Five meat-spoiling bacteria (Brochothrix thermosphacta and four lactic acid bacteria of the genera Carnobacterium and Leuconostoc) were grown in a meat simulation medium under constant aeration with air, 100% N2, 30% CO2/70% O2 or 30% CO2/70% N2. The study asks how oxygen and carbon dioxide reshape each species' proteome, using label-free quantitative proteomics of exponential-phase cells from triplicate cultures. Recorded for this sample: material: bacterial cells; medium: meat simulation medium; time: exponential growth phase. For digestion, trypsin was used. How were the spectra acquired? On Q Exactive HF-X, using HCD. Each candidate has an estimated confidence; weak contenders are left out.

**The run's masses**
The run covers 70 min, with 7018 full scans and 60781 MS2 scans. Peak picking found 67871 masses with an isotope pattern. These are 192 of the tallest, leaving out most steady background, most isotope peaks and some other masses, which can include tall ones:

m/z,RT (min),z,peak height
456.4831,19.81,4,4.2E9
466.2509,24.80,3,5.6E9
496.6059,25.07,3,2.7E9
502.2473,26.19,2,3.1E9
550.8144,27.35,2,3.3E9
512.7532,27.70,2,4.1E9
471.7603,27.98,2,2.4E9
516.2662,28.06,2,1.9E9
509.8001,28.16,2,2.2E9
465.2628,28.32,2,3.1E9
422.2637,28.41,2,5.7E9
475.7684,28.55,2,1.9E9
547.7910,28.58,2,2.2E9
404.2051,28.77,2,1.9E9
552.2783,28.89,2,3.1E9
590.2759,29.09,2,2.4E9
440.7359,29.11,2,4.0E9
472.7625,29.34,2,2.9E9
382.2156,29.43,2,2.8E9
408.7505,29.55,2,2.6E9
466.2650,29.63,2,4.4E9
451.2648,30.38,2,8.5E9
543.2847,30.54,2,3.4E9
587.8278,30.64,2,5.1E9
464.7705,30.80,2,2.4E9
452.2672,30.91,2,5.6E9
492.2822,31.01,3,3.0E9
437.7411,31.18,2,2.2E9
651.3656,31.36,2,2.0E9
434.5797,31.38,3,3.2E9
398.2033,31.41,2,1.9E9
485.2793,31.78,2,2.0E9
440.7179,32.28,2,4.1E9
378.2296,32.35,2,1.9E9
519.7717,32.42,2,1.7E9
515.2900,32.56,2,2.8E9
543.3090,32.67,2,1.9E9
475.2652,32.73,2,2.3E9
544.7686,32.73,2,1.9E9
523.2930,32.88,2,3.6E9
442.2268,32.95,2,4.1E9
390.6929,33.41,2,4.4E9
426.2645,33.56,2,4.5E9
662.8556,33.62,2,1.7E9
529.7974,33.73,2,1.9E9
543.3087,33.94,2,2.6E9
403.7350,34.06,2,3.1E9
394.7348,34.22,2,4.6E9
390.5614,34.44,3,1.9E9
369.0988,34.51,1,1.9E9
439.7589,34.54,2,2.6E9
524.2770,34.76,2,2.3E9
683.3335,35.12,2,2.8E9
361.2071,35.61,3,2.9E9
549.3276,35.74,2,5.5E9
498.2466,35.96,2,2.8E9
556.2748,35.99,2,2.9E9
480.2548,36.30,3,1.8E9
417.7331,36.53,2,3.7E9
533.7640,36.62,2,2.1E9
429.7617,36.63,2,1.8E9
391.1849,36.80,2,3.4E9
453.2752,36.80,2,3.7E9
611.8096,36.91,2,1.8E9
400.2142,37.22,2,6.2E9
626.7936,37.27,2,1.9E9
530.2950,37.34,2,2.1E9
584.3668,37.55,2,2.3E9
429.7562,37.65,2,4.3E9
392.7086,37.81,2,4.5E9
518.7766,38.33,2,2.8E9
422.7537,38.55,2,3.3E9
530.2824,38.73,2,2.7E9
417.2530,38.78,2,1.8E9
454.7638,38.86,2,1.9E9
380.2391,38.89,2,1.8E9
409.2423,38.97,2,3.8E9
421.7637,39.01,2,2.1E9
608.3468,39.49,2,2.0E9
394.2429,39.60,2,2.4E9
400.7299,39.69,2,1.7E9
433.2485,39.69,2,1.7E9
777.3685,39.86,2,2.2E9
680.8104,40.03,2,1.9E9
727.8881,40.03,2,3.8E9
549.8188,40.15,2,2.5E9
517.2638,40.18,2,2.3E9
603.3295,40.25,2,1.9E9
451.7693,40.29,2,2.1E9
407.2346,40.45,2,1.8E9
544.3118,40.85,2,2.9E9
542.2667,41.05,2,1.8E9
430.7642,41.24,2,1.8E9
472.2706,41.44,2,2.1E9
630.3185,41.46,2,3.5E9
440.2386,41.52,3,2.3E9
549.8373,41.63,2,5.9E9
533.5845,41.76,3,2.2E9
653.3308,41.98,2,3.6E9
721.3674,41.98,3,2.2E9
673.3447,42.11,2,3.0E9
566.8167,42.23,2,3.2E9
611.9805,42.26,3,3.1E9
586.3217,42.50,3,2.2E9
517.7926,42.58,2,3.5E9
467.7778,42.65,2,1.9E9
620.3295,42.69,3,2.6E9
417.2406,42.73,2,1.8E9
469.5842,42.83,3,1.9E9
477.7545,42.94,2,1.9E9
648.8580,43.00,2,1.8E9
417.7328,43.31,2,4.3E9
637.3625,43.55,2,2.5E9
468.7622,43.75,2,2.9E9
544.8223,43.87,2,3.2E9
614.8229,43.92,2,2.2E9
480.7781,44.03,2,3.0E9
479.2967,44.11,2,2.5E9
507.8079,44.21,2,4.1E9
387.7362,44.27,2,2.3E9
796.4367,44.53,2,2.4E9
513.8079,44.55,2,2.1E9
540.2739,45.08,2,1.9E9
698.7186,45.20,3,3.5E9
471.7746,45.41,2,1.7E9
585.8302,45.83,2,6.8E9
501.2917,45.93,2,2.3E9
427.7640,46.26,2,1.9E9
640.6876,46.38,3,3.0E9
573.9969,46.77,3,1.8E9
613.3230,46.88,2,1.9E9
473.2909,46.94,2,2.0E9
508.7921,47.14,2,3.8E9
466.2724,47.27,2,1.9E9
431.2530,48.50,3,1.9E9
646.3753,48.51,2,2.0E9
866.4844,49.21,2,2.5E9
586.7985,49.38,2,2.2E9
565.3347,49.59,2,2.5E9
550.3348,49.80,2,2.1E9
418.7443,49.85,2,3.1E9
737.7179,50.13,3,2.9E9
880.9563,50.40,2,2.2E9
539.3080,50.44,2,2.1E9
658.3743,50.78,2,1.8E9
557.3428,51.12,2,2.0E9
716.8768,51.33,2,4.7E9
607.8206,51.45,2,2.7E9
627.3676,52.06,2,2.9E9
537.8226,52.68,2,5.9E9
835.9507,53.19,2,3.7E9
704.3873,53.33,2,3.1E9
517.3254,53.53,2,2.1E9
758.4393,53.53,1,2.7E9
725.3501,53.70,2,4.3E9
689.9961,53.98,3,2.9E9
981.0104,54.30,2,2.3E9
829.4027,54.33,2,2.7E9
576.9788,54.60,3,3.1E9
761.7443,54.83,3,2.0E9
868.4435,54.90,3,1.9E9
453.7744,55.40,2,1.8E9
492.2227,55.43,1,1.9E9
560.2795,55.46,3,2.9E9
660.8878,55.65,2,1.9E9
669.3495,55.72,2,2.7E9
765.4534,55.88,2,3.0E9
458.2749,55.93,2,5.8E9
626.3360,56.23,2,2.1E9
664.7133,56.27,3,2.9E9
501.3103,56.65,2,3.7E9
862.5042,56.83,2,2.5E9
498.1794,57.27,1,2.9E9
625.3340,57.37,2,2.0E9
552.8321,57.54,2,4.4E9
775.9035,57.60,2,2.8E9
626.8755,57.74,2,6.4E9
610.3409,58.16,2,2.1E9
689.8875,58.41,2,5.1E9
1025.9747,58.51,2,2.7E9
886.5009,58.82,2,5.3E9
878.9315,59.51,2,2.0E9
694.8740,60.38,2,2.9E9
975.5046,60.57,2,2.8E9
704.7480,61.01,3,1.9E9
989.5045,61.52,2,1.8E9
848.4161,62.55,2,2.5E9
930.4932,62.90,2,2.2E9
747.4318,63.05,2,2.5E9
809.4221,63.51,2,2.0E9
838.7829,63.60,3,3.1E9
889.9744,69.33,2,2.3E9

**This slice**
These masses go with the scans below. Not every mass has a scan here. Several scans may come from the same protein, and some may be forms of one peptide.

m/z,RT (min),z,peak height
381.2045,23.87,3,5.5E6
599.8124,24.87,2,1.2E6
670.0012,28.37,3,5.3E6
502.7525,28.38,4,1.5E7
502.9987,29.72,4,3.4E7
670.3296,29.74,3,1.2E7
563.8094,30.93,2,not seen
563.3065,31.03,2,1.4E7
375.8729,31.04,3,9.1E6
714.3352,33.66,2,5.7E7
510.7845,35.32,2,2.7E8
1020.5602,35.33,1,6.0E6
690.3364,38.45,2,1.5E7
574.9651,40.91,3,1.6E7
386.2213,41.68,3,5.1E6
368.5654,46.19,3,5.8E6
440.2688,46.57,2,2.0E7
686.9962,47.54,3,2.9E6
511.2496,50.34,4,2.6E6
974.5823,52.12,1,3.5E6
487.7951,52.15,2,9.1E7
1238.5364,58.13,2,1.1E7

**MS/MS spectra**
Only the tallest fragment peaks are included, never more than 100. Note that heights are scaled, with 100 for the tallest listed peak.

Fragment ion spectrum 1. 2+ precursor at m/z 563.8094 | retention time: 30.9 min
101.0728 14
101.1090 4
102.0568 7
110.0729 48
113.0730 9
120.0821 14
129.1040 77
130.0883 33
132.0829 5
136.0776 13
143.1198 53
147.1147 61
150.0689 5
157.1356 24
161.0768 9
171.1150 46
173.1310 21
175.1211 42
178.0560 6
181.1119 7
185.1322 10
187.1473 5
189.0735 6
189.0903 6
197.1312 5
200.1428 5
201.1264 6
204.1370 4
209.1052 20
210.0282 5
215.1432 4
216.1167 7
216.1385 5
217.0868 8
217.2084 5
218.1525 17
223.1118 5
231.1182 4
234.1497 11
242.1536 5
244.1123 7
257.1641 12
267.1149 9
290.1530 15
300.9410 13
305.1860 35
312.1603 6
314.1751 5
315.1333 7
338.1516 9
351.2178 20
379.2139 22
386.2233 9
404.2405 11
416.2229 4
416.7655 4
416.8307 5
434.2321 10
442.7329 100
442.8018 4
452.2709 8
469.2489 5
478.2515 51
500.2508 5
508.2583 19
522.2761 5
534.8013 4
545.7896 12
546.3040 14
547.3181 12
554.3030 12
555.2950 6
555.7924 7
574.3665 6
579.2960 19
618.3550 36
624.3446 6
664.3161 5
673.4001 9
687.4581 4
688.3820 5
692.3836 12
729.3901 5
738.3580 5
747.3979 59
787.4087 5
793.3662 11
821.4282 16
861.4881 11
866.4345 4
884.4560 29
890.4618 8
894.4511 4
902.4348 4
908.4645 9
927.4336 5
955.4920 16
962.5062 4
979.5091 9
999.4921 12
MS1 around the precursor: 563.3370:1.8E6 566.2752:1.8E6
Likeliest peptide: GLAHEALESAK via the M+1 peak
Match probability: 99%
Not ruled out: nothing close
From: PTS lactose/cellobiose transporter subunit IIA (KII88_00240, A0AB35FWP5)
Assigned peaks: 101.1090 imm. K; 102.0568 imm. E; 110.0729 imm. H; 129.1040 y1-H2O; 130.0883 y1-NH3; 143.1198 a2; 147.1147 y1; 157.1356 int. LA-CO; 171.1150 b2; 181.1119 int. AH-CO; 185.1322 int. LA; 189.0903 int. ES-CO; 200.1428 y2-H2O; 201.1264 y2-NH3; 209.1052 int. AH; 217.0868 int. ES; 218.1525 y2; 242.1536 b3; 267.1149 int. HE; 290.1530 b6^2; 305.1860 y3; 314.1751 int. EAL; 338.1516 int. AHE; 351.2178 a4; 379.2139 b4; 416.2229 y4-H2O; 434.2321 y4; 442.7329 y8^2; 469.2489 y9-H2O^2; 478.2515 y9^2; 508.2583 b5; 534.8013 y10^2; 547.3181 y5; 554.3030 parent-H2O^2; 579.2960 b6; 618.3550 y6; 692.3836 b7; 729.3901 y7-H2O; 747.3979 y7; 821.4282 b8; 884.4560 y8; 908.4645 b9; 955.4920 y9

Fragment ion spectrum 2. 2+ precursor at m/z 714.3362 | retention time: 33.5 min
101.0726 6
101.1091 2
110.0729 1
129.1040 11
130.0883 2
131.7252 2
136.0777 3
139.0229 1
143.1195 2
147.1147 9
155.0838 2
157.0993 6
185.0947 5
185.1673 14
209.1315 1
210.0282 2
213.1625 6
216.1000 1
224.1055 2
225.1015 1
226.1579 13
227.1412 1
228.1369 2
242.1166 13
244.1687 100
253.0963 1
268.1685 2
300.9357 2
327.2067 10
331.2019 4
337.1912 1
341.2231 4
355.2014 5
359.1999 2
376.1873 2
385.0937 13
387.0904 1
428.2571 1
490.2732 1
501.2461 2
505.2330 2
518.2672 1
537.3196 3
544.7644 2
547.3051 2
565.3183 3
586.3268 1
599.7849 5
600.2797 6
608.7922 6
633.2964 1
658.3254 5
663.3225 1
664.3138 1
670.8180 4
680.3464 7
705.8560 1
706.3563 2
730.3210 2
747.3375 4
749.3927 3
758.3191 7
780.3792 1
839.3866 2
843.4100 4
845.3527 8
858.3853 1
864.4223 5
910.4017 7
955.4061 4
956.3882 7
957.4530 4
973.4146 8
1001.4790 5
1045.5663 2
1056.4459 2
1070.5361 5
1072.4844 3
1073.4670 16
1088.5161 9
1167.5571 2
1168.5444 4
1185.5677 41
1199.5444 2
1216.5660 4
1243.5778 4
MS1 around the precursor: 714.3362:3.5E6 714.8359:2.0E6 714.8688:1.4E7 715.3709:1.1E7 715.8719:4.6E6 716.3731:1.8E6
Likeliest peptide: SPGIYYNQENDK
Match probability: 99%
Not ruled out: nothing close
From: DNA-directed RNA polymerase subunit beta (rpoB, A0AB35G0Y6)
Assigned peaks: 101.0726 imm. Q; 101.1091 imm. K; 129.1040 y1-H2O; 130.0883 y1-NH3; 136.0777 imm. Y; 147.1147 y1; 157.0993 a2; 185.0947 b2; 224.1055 b3-H2O; 242.1166 b3; 327.2067 a4; 337.1912 b4-H2O; 355.2014 b4; 376.1873 y3; 490.2732 a5; 505.2330 y4; 518.2672 b5; 633.2964 y5; 663.3225 b6-H2O; 670.8180 y11^2; 747.3375 y6; 910.4017 y7; 1056.4459 y8-NH3; 1073.4670 y8; 1168.5444 y9-H2O; 1243.5778 y10
Probable co-eluting peptide: LVQSHDYNLDPK (2+), giving 213.1625 b2; 244.1687 y2; 341.2231 b3; 359.1999 y3; 428.2571 b4; 565.3183 b5; 586.3268 y5; 680.3464 b6; 749.3927 y6; 843.4100 b7; 864.4223 y7; 957.4530 b8; 1001.4790 y8; 1070.5361 b9; 1088.5161 y9; 1185.5677 b10

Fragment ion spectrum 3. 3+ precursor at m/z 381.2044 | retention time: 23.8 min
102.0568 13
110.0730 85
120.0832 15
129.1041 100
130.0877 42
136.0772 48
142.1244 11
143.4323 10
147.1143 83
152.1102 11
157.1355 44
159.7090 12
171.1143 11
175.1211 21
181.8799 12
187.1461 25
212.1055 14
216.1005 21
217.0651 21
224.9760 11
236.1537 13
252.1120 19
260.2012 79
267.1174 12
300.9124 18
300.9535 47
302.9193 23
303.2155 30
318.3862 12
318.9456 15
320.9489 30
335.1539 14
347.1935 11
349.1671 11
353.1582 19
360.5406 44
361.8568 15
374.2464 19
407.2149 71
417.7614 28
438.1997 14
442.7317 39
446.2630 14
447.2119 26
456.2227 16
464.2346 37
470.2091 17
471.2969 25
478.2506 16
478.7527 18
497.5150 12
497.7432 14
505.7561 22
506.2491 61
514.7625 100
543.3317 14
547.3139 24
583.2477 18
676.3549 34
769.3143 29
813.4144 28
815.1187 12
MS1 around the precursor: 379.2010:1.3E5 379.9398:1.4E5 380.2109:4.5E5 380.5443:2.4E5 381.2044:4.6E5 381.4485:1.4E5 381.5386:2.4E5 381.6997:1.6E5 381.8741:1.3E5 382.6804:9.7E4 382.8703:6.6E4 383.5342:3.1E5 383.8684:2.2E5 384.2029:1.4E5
Likeliest peptide: LTNHETGEIK
Match probability: 99%
Not ruled out: nothing close
From: DNA-directed RNA polymerase subunit beta (rpoB, A0AB35G0Y6)
Assigned peaks: 102.0568 imm. E; 110.0730 imm. H; 129.1041 y1-H2O; 130.0877 y1-NH3; 147.1143 y1; 187.1461 a2; 216.1005 int. TN; 252.1120 int. NH; 260.2012 y2; 353.1582 int. TNH; 407.2149 y7^2; 446.2630 y4; 464.2346 y8^2; 505.7561 y9-H2O^2; 506.2491 y9-NH3^2; 514.7625 y9^2; 547.3139 y5; 676.3549 y6; 813.4144 y7

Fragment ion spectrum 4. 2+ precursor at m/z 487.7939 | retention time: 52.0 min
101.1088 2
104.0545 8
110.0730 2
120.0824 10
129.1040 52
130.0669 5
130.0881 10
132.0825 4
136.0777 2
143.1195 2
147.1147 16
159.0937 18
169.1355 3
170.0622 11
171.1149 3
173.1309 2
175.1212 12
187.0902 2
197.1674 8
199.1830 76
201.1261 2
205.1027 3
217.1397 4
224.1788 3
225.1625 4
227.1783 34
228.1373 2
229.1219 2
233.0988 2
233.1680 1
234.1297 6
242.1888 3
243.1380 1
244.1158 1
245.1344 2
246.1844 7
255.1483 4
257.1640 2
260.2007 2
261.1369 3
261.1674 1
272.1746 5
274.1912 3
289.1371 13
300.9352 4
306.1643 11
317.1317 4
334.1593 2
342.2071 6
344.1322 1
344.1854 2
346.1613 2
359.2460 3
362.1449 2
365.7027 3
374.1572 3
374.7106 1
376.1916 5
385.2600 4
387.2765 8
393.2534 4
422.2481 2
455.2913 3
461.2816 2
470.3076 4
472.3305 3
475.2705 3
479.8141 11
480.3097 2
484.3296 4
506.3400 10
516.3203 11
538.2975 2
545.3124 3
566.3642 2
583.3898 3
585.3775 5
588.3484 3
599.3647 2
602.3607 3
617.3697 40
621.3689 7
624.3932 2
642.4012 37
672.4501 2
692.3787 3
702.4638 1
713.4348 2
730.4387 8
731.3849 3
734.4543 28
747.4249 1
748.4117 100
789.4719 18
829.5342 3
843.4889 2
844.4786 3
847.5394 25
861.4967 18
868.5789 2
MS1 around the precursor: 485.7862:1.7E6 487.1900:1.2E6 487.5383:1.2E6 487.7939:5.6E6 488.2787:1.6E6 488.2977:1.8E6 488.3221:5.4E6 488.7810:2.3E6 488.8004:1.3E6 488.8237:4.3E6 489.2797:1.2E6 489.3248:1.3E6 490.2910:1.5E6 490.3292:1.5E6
Likeliest peptide: LLMTELVR
Match probability: 99%
Not ruled out: nothing close
From: DNA-directed RNA polymerase subunit beta (rpoB, A0AB35G0Y6)
Assigned peaks: 104.0545 imm. M; 175.1212 y1; 199.1830 a2; 205.1027 int. MT-CO; 217.1397 int. LM-CO; 227.1783 b2; 233.0988 int. MT; 243.1380 int. EL; 245.1344 int. LM; 257.1640 y2-NH3; 274.1912 y2; 342.2071 int. ELV; 344.1322 int. MTE-H2O; 344.1854 int. TEL; 362.1449 int. MTE; 365.7027 y6-H2O^2; 374.7106 y6^2; 387.2765 y3; 422.2481 y7-H2O^2; 516.3203 y4; 599.3647 y5-H2O; 617.3697 y5; 731.3849 y6-NH3; 748.4117 y6; 843.4889 y7-H2O; 844.4786 y7-NH3; 861.4967 y7
Probable co-eluting peptide: KLIDLFVK (2+), giving 147.1147 y1; 242.1888 b2; 246.1844 y2; 393.2534 y3; 506.3400 y4; 583.3898 b5; 621.3689 y5; 734.4543 y6; 829.5342 b7; 847.5394 y7

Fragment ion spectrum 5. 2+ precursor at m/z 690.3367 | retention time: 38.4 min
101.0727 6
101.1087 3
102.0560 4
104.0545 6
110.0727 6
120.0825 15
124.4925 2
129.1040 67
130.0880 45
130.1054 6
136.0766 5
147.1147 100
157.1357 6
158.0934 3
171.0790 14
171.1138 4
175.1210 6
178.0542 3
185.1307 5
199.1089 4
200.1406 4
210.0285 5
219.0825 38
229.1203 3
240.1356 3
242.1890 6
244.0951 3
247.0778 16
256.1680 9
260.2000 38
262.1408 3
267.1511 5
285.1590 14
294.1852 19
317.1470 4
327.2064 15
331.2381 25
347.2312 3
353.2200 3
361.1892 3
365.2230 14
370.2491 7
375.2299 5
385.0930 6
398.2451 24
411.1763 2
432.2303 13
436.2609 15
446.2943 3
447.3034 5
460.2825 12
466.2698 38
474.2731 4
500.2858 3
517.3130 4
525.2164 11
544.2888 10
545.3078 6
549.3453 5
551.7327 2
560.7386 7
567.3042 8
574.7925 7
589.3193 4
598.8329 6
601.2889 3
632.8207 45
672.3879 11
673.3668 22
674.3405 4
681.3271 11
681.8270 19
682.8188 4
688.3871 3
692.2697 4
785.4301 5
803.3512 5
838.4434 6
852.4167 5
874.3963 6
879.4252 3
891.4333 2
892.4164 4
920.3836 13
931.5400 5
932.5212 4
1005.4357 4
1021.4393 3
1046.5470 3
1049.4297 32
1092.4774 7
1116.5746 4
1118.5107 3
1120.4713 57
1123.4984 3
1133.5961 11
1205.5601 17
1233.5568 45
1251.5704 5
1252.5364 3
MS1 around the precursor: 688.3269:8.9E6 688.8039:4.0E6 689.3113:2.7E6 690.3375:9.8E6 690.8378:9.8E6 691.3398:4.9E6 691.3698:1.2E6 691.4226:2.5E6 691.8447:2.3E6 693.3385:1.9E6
Likeliest peptide: DMSDSRVEEALK
Match probability: 99%
Not ruled out: nothing close
From: DNA-directed RNA polymerase subunit beta (rpoB, A0AB35G0Y6)
Assigned peaks: 101.1087 imm. K; 102.0560 imm. E; 104.0545 imm. M; 129.1040 y1-H2O; 130.0880 y1-NH3; 130.1054 y1-H2O+i; 147.1147 y1; 157.1357 int. AL-CO; 185.1307 int. AL; 219.0825 a2; 229.1203 int. VE; 242.1890 y2-H2O; 247.0778 b2; 260.2000 y2; 331.2381 y3; 460.2825 y4; 466.2698 y8^2; 525.2164 b9^2; 551.7327 b10-H2O^2; 560.7386 b10^2; 567.3042 y10^2; 632.8207 y11^2; 681.3271 parent-H2O^2; 681.8270 parent-NH3^2; 692.2697 b6; 920.3836 b8; 931.5400 y8; 1021.4393 a9; 1049.4297 b9; 1092.4774 a10; 1116.5746 y10-NH3; 1120.4713 b10; 1133.5961 y10; 1205.5601 a11; 1233.5568 b11

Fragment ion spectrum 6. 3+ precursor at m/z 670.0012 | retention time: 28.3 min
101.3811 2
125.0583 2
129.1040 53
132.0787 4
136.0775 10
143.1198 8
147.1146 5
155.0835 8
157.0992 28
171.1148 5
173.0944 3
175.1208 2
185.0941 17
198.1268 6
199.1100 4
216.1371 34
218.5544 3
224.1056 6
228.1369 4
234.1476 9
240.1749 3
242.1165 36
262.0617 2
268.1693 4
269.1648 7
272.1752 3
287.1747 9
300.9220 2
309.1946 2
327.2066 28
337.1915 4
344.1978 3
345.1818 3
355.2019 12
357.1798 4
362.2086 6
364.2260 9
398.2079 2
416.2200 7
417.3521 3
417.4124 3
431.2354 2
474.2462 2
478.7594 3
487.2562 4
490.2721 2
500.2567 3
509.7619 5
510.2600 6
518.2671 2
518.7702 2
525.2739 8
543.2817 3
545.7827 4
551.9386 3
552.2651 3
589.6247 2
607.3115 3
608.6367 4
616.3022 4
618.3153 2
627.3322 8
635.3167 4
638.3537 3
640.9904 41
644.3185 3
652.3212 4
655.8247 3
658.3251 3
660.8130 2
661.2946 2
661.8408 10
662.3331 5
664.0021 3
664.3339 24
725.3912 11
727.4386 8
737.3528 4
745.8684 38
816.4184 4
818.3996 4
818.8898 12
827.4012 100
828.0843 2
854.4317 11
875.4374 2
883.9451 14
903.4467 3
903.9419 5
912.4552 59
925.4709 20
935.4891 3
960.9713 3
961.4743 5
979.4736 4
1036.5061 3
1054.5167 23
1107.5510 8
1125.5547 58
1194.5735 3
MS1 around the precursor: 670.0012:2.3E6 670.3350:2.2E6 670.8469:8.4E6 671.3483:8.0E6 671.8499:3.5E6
Against scan 2, the neutral mass is about 580.32 Da heavier. Recurring here: that scan's b2, b3, b4 and b5. Moved by the same mass, divided by the ion's charge: that scan's y1 to 727.4386 (y6 here), y11^2 to 960.9713 (y16^2 here).
Likeliest peptide: SPGIYYNQENDKNGRPR
Match probability: 99%
Not ruled out: nothing close
From: DNA-directed RNA polymerase subunit beta (rpoB, A0AB35G0Y6)
Assigned peaks: 136.0775 imm. Y; 143.1198 int. GI-CO; 155.0835 int. PG; 157.0992 a2; 171.1148 int. GI; 175.1208 y1; 185.0941 b2; 224.1056 b3-H2O; 242.1165 b3; 268.1693 int. PGI; 272.1752 y2; 327.2066 a4; 337.1915 b4-H2O; 355.2019 b4; 364.2260 y6^2; 431.2354 int. PGIY; 478.7594 y8^2; 490.2721 a5; 500.2567 b5-H2O; 518.2671 b5; 543.2817 y9^2; 607.3115 y10^2; 608.6367 y15^3; 640.9904 y16^3; 655.8247 y11-NH3^2; 664.0021 parent-H2O^3; 664.3339 y11^2; 727.4386 y6; 737.3528 y12-NH3^2; 745.8684 y12^2; 818.3996 y13-H2O^2; 818.8898 y13-NH3^2; 827.4012 y13^2; 875.4374 y14-NH3^2; 883.9451 y14^2; 903.4467 y15-H2O^2; 903.9419 y15-NH3^2; 912.4552 y15^2; 960.9713 y16^2; 961.4743 y16^2+i

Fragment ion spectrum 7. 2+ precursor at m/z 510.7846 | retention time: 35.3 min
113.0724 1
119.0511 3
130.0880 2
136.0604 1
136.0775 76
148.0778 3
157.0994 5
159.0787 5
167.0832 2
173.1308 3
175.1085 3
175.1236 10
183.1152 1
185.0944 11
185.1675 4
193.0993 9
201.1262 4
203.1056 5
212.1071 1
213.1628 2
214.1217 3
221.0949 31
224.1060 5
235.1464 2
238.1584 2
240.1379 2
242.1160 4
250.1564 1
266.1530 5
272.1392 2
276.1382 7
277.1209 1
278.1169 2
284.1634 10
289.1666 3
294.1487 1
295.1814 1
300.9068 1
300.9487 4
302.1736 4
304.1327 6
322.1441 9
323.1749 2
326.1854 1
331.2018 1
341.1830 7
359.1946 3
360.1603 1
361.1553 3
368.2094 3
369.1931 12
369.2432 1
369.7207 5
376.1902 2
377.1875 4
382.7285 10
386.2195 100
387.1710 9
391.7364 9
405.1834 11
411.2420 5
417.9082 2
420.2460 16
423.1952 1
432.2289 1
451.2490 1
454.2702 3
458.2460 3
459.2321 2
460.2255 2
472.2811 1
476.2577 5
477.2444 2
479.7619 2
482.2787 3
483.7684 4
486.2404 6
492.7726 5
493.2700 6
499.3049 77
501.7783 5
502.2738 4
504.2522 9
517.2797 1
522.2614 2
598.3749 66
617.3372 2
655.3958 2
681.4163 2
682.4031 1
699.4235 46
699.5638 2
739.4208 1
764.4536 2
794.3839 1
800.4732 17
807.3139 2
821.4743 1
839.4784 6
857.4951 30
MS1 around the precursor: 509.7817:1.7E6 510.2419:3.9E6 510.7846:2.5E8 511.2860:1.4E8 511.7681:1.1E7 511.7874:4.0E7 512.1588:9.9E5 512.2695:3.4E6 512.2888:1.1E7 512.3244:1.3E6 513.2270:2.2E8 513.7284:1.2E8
Likeliest peptide: YGTTVIPNR
Match probability: 99%
Not ruled out: nothing close
From: DNA-directed RNA polymerase subunit beta (rpoB, A0AB35G0Y6)
Assigned peaks: 136.0775 imm. Y; 159.0787 int. GT; 173.1308 int. TV-CO; 175.1085 int. TT-CO; 175.1236 y1; 183.1152 int. TV-H2O; 185.0944 int. TT-H2O; 185.1675 int. VI-CO; 193.0993 a2; 201.1262 int. TV; 203.1056 int. TT; 212.1071 int. PN; 213.1628 int. VI; 221.0949 b2; 250.1564 y4^2; 272.1392 y2-NH3; 284.1634 int. TTV-H2O; 289.1666 y2; 294.1487 a3; 302.1736 int. TTV; 304.1327 b3-H2O; 322.1441 b3; 359.1946 int. GTTV; 368.2094 y3-H2O; 369.1931 y3-NH3; 386.2195 y3; 391.7364 y7-H2O^2; 405.1834 b4-H2O; 420.2460 y8-H2O^2; 423.1952 b4; 482.2787 y4-NH3; 499.3049 y4; 501.7783 parent-H2O^2; 502.2738 parent-NH3^2; 504.2522 b5-H2O; 522.2614 b5; 598.3749 y5; 617.3372 b6-H2O; 681.4163 y6-H2O; 682.4031 y6-NH3; 699.4235 y6; 800.4732 y7; 839.4784 y8-H2O; 857.4951 y8

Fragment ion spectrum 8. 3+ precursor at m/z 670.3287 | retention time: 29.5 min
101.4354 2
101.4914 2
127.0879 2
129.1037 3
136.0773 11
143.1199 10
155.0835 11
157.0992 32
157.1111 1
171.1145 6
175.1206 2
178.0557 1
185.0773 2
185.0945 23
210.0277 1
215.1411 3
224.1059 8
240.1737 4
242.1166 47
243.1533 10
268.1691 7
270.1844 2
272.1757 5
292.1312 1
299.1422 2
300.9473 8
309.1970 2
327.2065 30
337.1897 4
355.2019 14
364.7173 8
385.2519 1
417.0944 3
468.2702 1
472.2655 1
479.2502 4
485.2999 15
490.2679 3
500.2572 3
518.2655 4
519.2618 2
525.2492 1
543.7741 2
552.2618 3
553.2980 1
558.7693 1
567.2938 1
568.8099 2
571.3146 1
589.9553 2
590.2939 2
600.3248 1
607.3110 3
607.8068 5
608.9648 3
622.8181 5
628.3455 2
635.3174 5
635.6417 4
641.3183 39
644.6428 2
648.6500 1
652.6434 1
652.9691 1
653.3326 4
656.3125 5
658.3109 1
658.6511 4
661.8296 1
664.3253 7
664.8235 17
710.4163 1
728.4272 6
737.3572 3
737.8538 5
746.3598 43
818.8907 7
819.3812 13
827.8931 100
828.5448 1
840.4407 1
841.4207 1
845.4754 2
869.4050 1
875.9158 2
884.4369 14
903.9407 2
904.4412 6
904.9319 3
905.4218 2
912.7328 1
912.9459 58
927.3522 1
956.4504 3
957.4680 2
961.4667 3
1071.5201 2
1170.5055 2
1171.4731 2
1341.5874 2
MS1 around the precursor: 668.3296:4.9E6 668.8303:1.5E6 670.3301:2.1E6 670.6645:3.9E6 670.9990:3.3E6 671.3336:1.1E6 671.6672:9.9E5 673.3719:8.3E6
Relative to scan 6, this peptide measures about 0.98 Da heavier. Shared peaks include scan 6's b2, b3, b4, b5, y1 and y2. Moved by the same mass, divided by the ion's charge: that scan's y6 to 728.4272, y6^2 to 364.7173, y8^2 to 479.2502, y9^2 to 543.7741, y10^2 to 607.8068.
Likeliest peptide: SPGIYYNQENDKN(deam)GRPR
Match probability: 99%
Not ruled out: nothing close
From: DNA-directed RNA polymerase subunit beta (rpoB, A0AB35G0Y6)
Assigned peaks: 127.0879 int. PG-CO; 136.0773 imm. Y; 143.1199 int. GI-CO; 155.0835 int. PG; 157.0992 a2; 157.1111 y1-H2O; 171.1145 int. GI; 175.1206 y1; 185.0945 b2; 224.1059 b3-H2O; 242.1166 b3; 243.1533 y4^2; 268.1691 int. PGI; 272.1757 y2; 327.2065 a4; 337.1897 b4-H2O; 355.2019 b4; 364.7173 y6^2; 468.2702 y4-NH3; 479.2502 y8^2; 485.2999 y4; 490.2679 a5; 500.2572 b5-H2O; 518.2655 b5; 543.7741 y9^2; 589.9553 y14^3; 590.2939 y14^3+i; 600.3248 y5; 607.8068 y10^2; 608.9648 y15^3; 641.3183 y16^3; 656.3125 y11-NH3^2; 664.3253 parent-H2O^3; 664.8235 y11^2; 728.4272 y6; 737.3572 y12-H2O^2; 737.8538 y12-NH3^2; 746.3598 y12^2; 818.8907 y13-H2O^2; 819.3812 y13-NH3^2; 827.8931 y13^2; 869.4050 b15^2; 875.9158 y14-NH3^2; 884.4369 y14^2; 903.9407 y15-H2O^2; 904.4412 y15-NH3^2; 905.4218 b8-H2O; 912.9459 y15^2; 961.4667 y16^2

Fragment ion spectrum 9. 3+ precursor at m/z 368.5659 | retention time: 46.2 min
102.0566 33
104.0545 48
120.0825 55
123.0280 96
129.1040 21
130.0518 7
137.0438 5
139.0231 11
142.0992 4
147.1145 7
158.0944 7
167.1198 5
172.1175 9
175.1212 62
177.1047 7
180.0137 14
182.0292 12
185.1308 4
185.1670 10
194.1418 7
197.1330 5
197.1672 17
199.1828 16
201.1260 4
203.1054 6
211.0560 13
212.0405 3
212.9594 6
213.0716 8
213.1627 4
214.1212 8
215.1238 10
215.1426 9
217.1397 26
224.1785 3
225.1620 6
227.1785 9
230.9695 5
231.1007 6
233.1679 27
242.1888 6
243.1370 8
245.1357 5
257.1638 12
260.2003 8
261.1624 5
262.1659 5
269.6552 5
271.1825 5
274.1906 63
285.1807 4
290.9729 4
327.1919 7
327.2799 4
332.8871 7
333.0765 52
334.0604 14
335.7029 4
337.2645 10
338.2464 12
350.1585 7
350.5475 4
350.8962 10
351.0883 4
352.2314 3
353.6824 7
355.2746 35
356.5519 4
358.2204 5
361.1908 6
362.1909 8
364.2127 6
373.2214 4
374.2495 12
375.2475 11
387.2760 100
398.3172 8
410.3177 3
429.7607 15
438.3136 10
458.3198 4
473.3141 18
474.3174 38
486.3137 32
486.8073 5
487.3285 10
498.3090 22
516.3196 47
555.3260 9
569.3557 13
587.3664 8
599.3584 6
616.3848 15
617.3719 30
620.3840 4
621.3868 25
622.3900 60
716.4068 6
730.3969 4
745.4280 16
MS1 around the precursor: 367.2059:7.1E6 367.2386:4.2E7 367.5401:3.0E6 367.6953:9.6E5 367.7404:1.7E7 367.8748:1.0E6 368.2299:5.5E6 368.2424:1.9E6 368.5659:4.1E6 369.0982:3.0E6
Likeliest peptide: KLLMTELVR via the M+1 peak
Match probability: 99%
Not ruled out: nothing close
From: DNA-directed RNA polymerase subunit beta (rpoB, A0AB35G0Y6)
Assigned peaks: 102.0566 imm. E; 104.0545 imm. M; 158.0944 y1-NH3; 175.1212 y1; 194.1418 y3^2; 224.1785 b2-H2O; 225.1620 b2-NH3; 242.1888 b2; 257.1638 y2-NH3; 274.1906 y2; 285.1807 b5-H2O^2; 327.2799 a3; 337.2645 b3-H2O; 338.2464 b3-NH3; 355.2746 b3; 358.2204 int. LLM; 387.2760 y3; 458.3198 a4; 486.3137 b4; 498.3090 y4-H2O; 516.3196 y4; 569.3557 b5-H2O; 587.3664 b5; 599.3584 y5-H2O; 617.3719 y5; 716.4068 b6; 730.3969 y6-H2O

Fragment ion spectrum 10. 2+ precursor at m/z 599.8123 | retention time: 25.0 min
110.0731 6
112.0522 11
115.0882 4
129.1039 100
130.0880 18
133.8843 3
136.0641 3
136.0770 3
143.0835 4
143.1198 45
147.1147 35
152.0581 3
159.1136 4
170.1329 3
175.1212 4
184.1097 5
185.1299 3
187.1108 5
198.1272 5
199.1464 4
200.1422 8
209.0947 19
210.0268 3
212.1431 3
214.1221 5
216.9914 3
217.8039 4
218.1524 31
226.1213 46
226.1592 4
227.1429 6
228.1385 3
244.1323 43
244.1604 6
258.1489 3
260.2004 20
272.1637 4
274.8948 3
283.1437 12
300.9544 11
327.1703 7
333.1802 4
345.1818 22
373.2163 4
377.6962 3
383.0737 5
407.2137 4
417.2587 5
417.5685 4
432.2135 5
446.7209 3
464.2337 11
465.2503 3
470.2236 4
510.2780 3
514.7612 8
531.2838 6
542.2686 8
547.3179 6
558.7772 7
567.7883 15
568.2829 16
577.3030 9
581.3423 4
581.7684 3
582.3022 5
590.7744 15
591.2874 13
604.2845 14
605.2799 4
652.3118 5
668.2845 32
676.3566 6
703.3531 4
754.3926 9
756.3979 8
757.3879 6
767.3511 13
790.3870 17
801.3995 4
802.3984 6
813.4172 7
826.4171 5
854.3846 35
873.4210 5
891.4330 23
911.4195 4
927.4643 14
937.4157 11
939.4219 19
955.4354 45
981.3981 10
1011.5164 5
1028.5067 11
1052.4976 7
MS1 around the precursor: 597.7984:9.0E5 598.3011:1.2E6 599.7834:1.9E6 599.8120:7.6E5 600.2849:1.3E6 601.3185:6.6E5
Relative to scan 3, this peptide measures about 57.02 Da heavier. Recurring here: that scan's y1, y2, y5, y6, y7, y7^2, y8^2 and y9^2.
Likeliest peptide: (cam)-LTNHETGEIK
Match probability: 85%
Not ruled out: nothing close
From: DNA-directed RNA polymerase subunit beta (rpoB, A0AB35G0Y6)
Assigned peaks: 110.0731 imm. H; 129.1039 y1-H2O; 130.0880 y1-NH3; 143.1198 a1; 147.1147 y1; 260.2004 y2; 272.1637 b2; 407.2137 y7^2; 464.2337 y8^2; 470.2236 b8^2; 514.7612 y9^2; 547.3179 y5; 652.3118 b5; 676.3566 y6; 813.4172 y7; 927.4643 y8; 939.4219 b8; 1028.5067 y9; 1052.4976 b9

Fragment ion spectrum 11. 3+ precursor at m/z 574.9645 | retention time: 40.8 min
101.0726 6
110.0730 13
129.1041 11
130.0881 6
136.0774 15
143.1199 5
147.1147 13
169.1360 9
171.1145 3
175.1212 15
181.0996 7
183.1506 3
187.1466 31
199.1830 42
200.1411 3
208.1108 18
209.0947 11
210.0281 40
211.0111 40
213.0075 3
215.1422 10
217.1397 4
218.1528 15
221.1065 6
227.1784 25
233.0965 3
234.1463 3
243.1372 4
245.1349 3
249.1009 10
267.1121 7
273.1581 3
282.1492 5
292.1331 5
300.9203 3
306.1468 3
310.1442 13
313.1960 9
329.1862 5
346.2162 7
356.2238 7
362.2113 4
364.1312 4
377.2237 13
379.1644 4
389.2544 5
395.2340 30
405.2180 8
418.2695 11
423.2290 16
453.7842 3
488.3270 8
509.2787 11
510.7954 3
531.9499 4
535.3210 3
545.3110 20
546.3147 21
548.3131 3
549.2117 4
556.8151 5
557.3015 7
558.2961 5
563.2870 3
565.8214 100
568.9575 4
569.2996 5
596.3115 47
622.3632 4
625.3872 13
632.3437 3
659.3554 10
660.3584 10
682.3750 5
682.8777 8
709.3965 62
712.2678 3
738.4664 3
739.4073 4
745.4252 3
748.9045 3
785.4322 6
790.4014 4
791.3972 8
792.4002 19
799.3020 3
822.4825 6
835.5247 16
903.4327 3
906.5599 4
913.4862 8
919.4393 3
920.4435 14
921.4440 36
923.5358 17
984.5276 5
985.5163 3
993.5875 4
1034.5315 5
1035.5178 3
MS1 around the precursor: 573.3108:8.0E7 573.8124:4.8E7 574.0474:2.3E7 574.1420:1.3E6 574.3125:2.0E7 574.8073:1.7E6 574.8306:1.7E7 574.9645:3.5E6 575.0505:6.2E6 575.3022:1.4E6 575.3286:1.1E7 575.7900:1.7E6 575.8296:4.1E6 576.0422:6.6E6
Likeliest peptide: EHDANYSAPLHVTLR
Match probability: 90%
Not ruled out: nothing close
From: DNA-directed RNA polymerase subunit beta (rpoB, A0AB35G0Y6)
Assigned peaks: 110.0730 imm. H; 136.0774 imm. Y; 175.1212 y1; 249.1009 b2-H2O; 267.1121 b2; 313.1960 y5^2; 364.1312 b3-H2O; 389.2544 y3; 418.2695 y7^2; 453.7842 y8^2; 488.3270 y4; 531.9499 y14^3; 549.2117 b5-H2O; 568.9575 parent-H2O^3; 625.3872 y5; 712.2678 b6-H2O; 738.4664 y6; 799.3020 b7-H2O; 835.5247 y7; 906.5599 y8; 993.5875 y9

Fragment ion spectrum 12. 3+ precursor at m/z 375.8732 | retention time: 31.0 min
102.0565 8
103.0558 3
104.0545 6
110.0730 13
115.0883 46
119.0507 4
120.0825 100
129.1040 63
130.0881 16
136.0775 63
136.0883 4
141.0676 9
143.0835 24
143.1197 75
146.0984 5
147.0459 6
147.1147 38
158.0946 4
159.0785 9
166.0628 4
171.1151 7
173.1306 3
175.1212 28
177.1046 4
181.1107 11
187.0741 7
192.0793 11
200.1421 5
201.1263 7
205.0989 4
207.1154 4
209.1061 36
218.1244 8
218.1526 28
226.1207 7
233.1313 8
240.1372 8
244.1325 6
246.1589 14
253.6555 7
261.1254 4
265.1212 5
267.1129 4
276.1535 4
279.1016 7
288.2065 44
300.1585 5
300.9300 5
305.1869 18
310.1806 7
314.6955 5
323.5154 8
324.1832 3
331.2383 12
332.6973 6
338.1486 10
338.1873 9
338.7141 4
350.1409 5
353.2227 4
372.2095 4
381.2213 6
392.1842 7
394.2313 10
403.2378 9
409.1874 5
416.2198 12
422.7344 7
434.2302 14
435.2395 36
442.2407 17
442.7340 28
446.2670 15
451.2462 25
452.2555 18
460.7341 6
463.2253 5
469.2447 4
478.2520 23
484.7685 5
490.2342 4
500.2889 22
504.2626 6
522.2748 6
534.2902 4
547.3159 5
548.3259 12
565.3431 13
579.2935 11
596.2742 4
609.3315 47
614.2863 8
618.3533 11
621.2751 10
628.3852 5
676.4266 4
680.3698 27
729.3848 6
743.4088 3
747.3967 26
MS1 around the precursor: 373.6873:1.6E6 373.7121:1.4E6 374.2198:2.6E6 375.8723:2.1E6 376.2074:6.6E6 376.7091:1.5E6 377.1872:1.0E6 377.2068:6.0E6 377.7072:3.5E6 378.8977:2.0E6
Likeliest peptide: GLAHEALESAK
Match probability: 99%
Not ruled out: nothing close
From: PTS lactose/cellobiose transporter subunit IIA (KII88_00240, A0AB35FWP5)
Assigned peaks: 102.0565 imm. E; 110.0730 imm. H; 129.1040 y1-H2O; 130.0881 y1-NH3; 143.1197 a2; 147.1147 y1; 171.1151 b2; 200.1421 y2-H2O; 201.1263 y2-NH3; 209.1061 y4-NH3^2; 218.1526 y2; 305.1869 y3; 338.1486 int. AHE; 409.1874 int. AHEA; 416.2198 y4-H2O; 434.2302 y4; 442.7340 y8^2; 469.2447 y9-H2O^2; 478.2520 y9^2; 547.3159 y5; 579.2935 b6; 618.3533 y6; 729.3848 y7-H2O; 747.3967 y7
Probable co-eluting peptide: ADIAAYK (2+), giving 187.0741 b2; 300.1585 b3; 310.1806 y2; 381.2213 y3; 452.2555 y4; 565.3431 y5; 680.3698 y6

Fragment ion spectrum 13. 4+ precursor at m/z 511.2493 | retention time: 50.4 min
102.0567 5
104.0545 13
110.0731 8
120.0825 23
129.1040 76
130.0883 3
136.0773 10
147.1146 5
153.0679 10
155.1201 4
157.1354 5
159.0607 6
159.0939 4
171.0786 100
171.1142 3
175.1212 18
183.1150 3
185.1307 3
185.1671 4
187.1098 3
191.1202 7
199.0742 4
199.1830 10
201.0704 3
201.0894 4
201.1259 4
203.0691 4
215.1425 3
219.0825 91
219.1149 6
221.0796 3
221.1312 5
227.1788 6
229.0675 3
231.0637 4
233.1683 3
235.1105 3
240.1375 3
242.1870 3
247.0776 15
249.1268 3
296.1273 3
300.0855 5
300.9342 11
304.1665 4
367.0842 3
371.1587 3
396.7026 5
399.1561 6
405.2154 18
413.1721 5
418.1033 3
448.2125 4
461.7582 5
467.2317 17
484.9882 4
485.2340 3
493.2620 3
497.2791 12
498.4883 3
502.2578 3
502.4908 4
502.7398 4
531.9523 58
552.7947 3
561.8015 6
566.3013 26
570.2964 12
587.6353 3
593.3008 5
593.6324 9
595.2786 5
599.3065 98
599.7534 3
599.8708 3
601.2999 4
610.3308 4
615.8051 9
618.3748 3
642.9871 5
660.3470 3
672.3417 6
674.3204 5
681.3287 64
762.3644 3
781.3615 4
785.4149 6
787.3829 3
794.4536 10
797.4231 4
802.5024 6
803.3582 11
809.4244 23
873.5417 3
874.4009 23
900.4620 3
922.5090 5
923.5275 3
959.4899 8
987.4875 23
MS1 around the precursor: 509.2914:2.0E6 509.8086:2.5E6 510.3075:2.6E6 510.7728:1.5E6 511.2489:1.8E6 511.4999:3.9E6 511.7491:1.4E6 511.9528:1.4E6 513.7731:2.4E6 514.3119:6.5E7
Compared with scan 5, the neutral mass is about 662.31 Da heavier. The peaks in common include that scan's b2. Shifted by that mass, divided by the ion's charge: that scan's y1 to 809.4244 (y6 here), y2 to 922.5090 (y7 here), y8^2 to 797.4231 (y13^2 here).
Likeliest peptide: DMSDSRVEEALKDVYER
Match probability: 99%
Not ruled out: nothing close
From: DNA-directed RNA polymerase subunit beta (rpoB, A0AB35G0Y6)
Assigned peaks: 102.0567 imm. E; 104.0545 imm. M; 136.0773 imm. Y; 157.1354 int. AL-CO; 175.1212 y1; 185.1307 int. AL; 201.0894 int. EA; 203.0691 int. SD; 219.0825 a2; 229.0675 b2-H2O; 242.1870 int. LK; 247.0776 b2; 304.1665 y2; 396.7026 y6-NH3^2; 405.2154 y6^2; 461.7582 y7^2; 467.2317 y3; 497.2791 y8^2; 531.9523 y13^3; 552.7947 y9-H2O^2; 561.8015 y9^2; 566.3013 y4; 570.2964 y14^3; 599.3065 y15^3; 642.9871 y16^3; 681.3287 y5; 797.4231 y13^2; 809.4244 y6; 922.5090 y7

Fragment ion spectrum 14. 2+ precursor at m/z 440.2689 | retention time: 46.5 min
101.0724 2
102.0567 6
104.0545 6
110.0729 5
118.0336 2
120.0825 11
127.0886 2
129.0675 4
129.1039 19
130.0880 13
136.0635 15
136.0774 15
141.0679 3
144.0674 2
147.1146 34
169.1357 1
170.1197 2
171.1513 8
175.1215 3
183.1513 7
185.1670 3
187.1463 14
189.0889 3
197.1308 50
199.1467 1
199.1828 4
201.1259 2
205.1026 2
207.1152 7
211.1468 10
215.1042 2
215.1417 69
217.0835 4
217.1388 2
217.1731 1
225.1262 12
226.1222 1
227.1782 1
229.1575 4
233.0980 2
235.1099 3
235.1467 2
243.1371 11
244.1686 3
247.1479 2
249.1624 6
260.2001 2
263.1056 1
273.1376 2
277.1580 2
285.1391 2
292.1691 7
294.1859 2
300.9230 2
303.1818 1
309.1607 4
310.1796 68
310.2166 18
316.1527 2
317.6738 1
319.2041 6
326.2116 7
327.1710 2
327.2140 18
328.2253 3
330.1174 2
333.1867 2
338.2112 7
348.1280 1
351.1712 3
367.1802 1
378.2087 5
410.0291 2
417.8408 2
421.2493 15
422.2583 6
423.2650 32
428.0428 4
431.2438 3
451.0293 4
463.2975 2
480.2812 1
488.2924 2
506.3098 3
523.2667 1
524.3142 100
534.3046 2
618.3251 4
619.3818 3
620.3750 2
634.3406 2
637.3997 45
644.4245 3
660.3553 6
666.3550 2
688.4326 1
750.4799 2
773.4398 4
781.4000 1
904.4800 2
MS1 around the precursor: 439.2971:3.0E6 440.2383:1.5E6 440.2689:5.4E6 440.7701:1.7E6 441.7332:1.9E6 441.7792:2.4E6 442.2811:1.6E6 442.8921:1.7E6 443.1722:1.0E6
Likeliest peptide: ELITLYK
Match probability: 95%
Not ruled out: nothing close
From: PTS lactose/cellobiose transporter subunit IIA (KII88_00240, A0AB35FWP5)
Assigned peaks: 102.0567 a1; 129.1039 y1-H2O; 130.0880 y1-NH3; 136.0774 imm. Y; 147.1146 y1; 199.1828 int. LI-CO; 215.1417 a2; 225.1262 b2-H2O; 227.1782 int. LI; 243.1371 b2; 249.1624 int. LY-CO; 277.1580 int. LY; 292.1691 y2-H2O; 310.1796 y2; 319.2041 y5^2; 328.2253 a3; 338.2112 b3-H2O; 378.2087 int. TLY; 423.2650 y3; 524.3142 y4; 620.3750 y5-NH3; 637.3997 y5; 750.4799 y6

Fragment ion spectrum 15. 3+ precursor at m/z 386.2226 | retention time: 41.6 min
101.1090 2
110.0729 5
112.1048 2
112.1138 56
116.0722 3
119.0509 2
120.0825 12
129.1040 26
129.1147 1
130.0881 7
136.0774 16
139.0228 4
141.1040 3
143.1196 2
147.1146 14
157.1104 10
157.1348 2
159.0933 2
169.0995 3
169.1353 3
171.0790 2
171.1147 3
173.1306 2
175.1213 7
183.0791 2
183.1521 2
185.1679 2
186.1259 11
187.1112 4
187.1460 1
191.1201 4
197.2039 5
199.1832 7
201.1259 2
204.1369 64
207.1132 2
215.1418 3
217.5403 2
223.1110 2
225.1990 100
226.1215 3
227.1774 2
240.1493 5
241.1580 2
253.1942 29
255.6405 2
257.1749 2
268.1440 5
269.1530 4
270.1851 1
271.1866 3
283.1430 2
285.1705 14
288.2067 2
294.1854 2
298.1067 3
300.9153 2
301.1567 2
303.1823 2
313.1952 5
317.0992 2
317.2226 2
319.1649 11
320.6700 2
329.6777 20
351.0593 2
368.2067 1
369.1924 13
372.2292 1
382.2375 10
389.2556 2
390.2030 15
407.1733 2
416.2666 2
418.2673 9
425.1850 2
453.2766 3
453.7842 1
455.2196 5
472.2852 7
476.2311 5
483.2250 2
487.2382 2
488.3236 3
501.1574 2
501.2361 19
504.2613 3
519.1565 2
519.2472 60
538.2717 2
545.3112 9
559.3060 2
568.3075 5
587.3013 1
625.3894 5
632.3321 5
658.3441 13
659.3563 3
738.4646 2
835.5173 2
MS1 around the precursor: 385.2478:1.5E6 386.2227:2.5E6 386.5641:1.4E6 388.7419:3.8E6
Relative to scan 11, this peptide measures about 566.23 Da lighter. Shared peaks include that scan's y3, y4, y5, y5^2, y6, y7, y7^2 and y8^2.
Likeliest peptide: YSAPLHVTLR
Match probability: 90%
Not ruled out: nothing close
From: DNA-directed RNA polymerase subunit beta (rpoB, A0AB35G0Y6)
Assigned peaks: 110.0729 imm. H; 129.1147 imm. R; 136.0774 imm. Y; 157.1104 y1-H2O; 175.1213 y1; 186.1259 y3-H2O^2; 223.1110 a2; 288.2067 y2; 313.1952 y5^2; 372.2292 y3-NH3; 389.2556 y3; 418.2673 y7^2; 453.7842 y8^2; 488.3236 y4; 625.3894 y5; 738.4646 y6; 835.5173 y7

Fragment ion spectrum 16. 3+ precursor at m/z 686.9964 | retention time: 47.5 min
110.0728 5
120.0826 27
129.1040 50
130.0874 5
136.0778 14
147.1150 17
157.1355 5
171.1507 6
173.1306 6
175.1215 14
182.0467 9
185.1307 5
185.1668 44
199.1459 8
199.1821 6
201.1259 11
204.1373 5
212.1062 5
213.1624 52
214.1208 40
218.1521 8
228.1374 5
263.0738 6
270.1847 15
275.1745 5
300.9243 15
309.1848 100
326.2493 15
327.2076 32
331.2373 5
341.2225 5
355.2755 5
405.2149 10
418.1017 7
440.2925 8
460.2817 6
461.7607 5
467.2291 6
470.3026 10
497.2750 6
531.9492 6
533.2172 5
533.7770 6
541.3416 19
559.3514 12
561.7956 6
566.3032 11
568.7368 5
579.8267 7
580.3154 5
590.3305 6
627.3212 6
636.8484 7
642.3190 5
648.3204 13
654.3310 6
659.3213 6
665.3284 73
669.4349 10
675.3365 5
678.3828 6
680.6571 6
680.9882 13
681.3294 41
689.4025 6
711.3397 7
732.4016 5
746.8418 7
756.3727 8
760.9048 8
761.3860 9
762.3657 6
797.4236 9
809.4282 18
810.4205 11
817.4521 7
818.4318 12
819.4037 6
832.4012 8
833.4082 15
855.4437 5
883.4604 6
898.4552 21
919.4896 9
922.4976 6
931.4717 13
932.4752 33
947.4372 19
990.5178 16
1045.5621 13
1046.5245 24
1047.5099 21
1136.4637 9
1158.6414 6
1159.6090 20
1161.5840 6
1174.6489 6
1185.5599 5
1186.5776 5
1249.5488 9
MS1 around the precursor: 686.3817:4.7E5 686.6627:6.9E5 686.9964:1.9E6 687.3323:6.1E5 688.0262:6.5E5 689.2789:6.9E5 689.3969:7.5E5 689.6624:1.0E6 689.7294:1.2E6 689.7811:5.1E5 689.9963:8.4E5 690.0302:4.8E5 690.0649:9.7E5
Likeliest peptide: DM(ox)SDSRVEEALKDVYER via the M+1 peak
Match probability: 99%
Not ruled out: nothing close
From: DNA-directed RNA polymerase subunit beta (rpoB, A0AB35G0Y6)
Assigned peaks: 136.0778 imm. Y; 175.1215 y1; 263.0738 b2; 405.2149 y6^2; 461.7607 y7^2; 467.2291 y3; 497.2750 y8^2; 533.2172 b9^2; 561.7956 y9^2; 566.3032 y4; 568.7368 b10^2; 648.3204 y16^3; 665.3284 parent-CH4SO^3; 680.6571 parent-H2O^3; 680.9882 parent-NH3^3; 681.3294 y5; 746.8418 b13^2; 797.4236 y13^2; 809.4282 y6; 898.4552 y15^2; 922.4976 y7; 1136.4637 b10; 1249.5488 b11

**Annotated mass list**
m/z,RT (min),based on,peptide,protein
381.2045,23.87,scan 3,LTNHETGEIK,rpoB
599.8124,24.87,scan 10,(cam)-LTNHETGEIK,rpoB
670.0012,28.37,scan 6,SPGIYYNQENDKNGRPR,rpoB
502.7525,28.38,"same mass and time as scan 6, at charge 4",SPGIYYNQENDKNGRPR,rpoB
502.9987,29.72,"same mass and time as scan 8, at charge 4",SPGIYYNQENDKN(deam)GRPR,rpoB
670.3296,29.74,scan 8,SPGIYYNQENDKN(deam)GRPR,rpoB
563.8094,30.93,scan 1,GLAHEALESAK via the M+1 peak,PTS lactose/cellobiose transporter subunit IIA (A0AB35FWP5)
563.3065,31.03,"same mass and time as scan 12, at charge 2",GLAHEALESAK,PTS lactose/cellobiose transporter subunit IIA (A0AB35FWP5)
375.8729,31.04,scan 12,GLAHEALESAK,PTS lactose/cellobiose transporter subunit IIA (A0AB35FWP5)
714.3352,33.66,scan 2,SPGIYYNQENDK,rpoB
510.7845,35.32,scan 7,YGTTVIPNR,rpoB
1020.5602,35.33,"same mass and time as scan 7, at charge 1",YGTTVIPNR,rpoB
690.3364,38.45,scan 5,DMSDSRVEEALK,rpoB
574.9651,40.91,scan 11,EHDANYSAPLHVTLR,rpoB
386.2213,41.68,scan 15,YSAPLHVTLR,rpoB
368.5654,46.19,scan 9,KLLMTELVR via the M+1 peak,rpoB
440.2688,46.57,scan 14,ELITLYK,PTS lactose/cellobiose transporter subunit IIA (A0AB35FWP5)
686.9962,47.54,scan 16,DM(ox)SDSRVEEALKDVYER via the M+1 peak,rpoB
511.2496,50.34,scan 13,DMSDSRVEEALKDVYER,rpoB
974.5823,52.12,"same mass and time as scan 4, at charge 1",LLMTELVR,rpoB
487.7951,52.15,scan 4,LLMTELVR,rpoB
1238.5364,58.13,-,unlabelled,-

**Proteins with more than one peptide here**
- Scans 1, 12 and 14: 2 peptides of PTS lactose/cellobiose transporter subunit IIA (KII88_00240, A0AB35FWP5). These scans cover residues 21-31 and 94-100 of its 104 residues.
- Scans 2, 3, 4, 5, 6, 7, 8, 9, 10, 11, 13, 15 and 16: 10 peptides of DNA-directed RNA polymerase subunit beta (rpoB, A0AB35G0Y6). These scans cover residues 83-107, 141-166, 189-197 and 229-245 of its 1204 residues.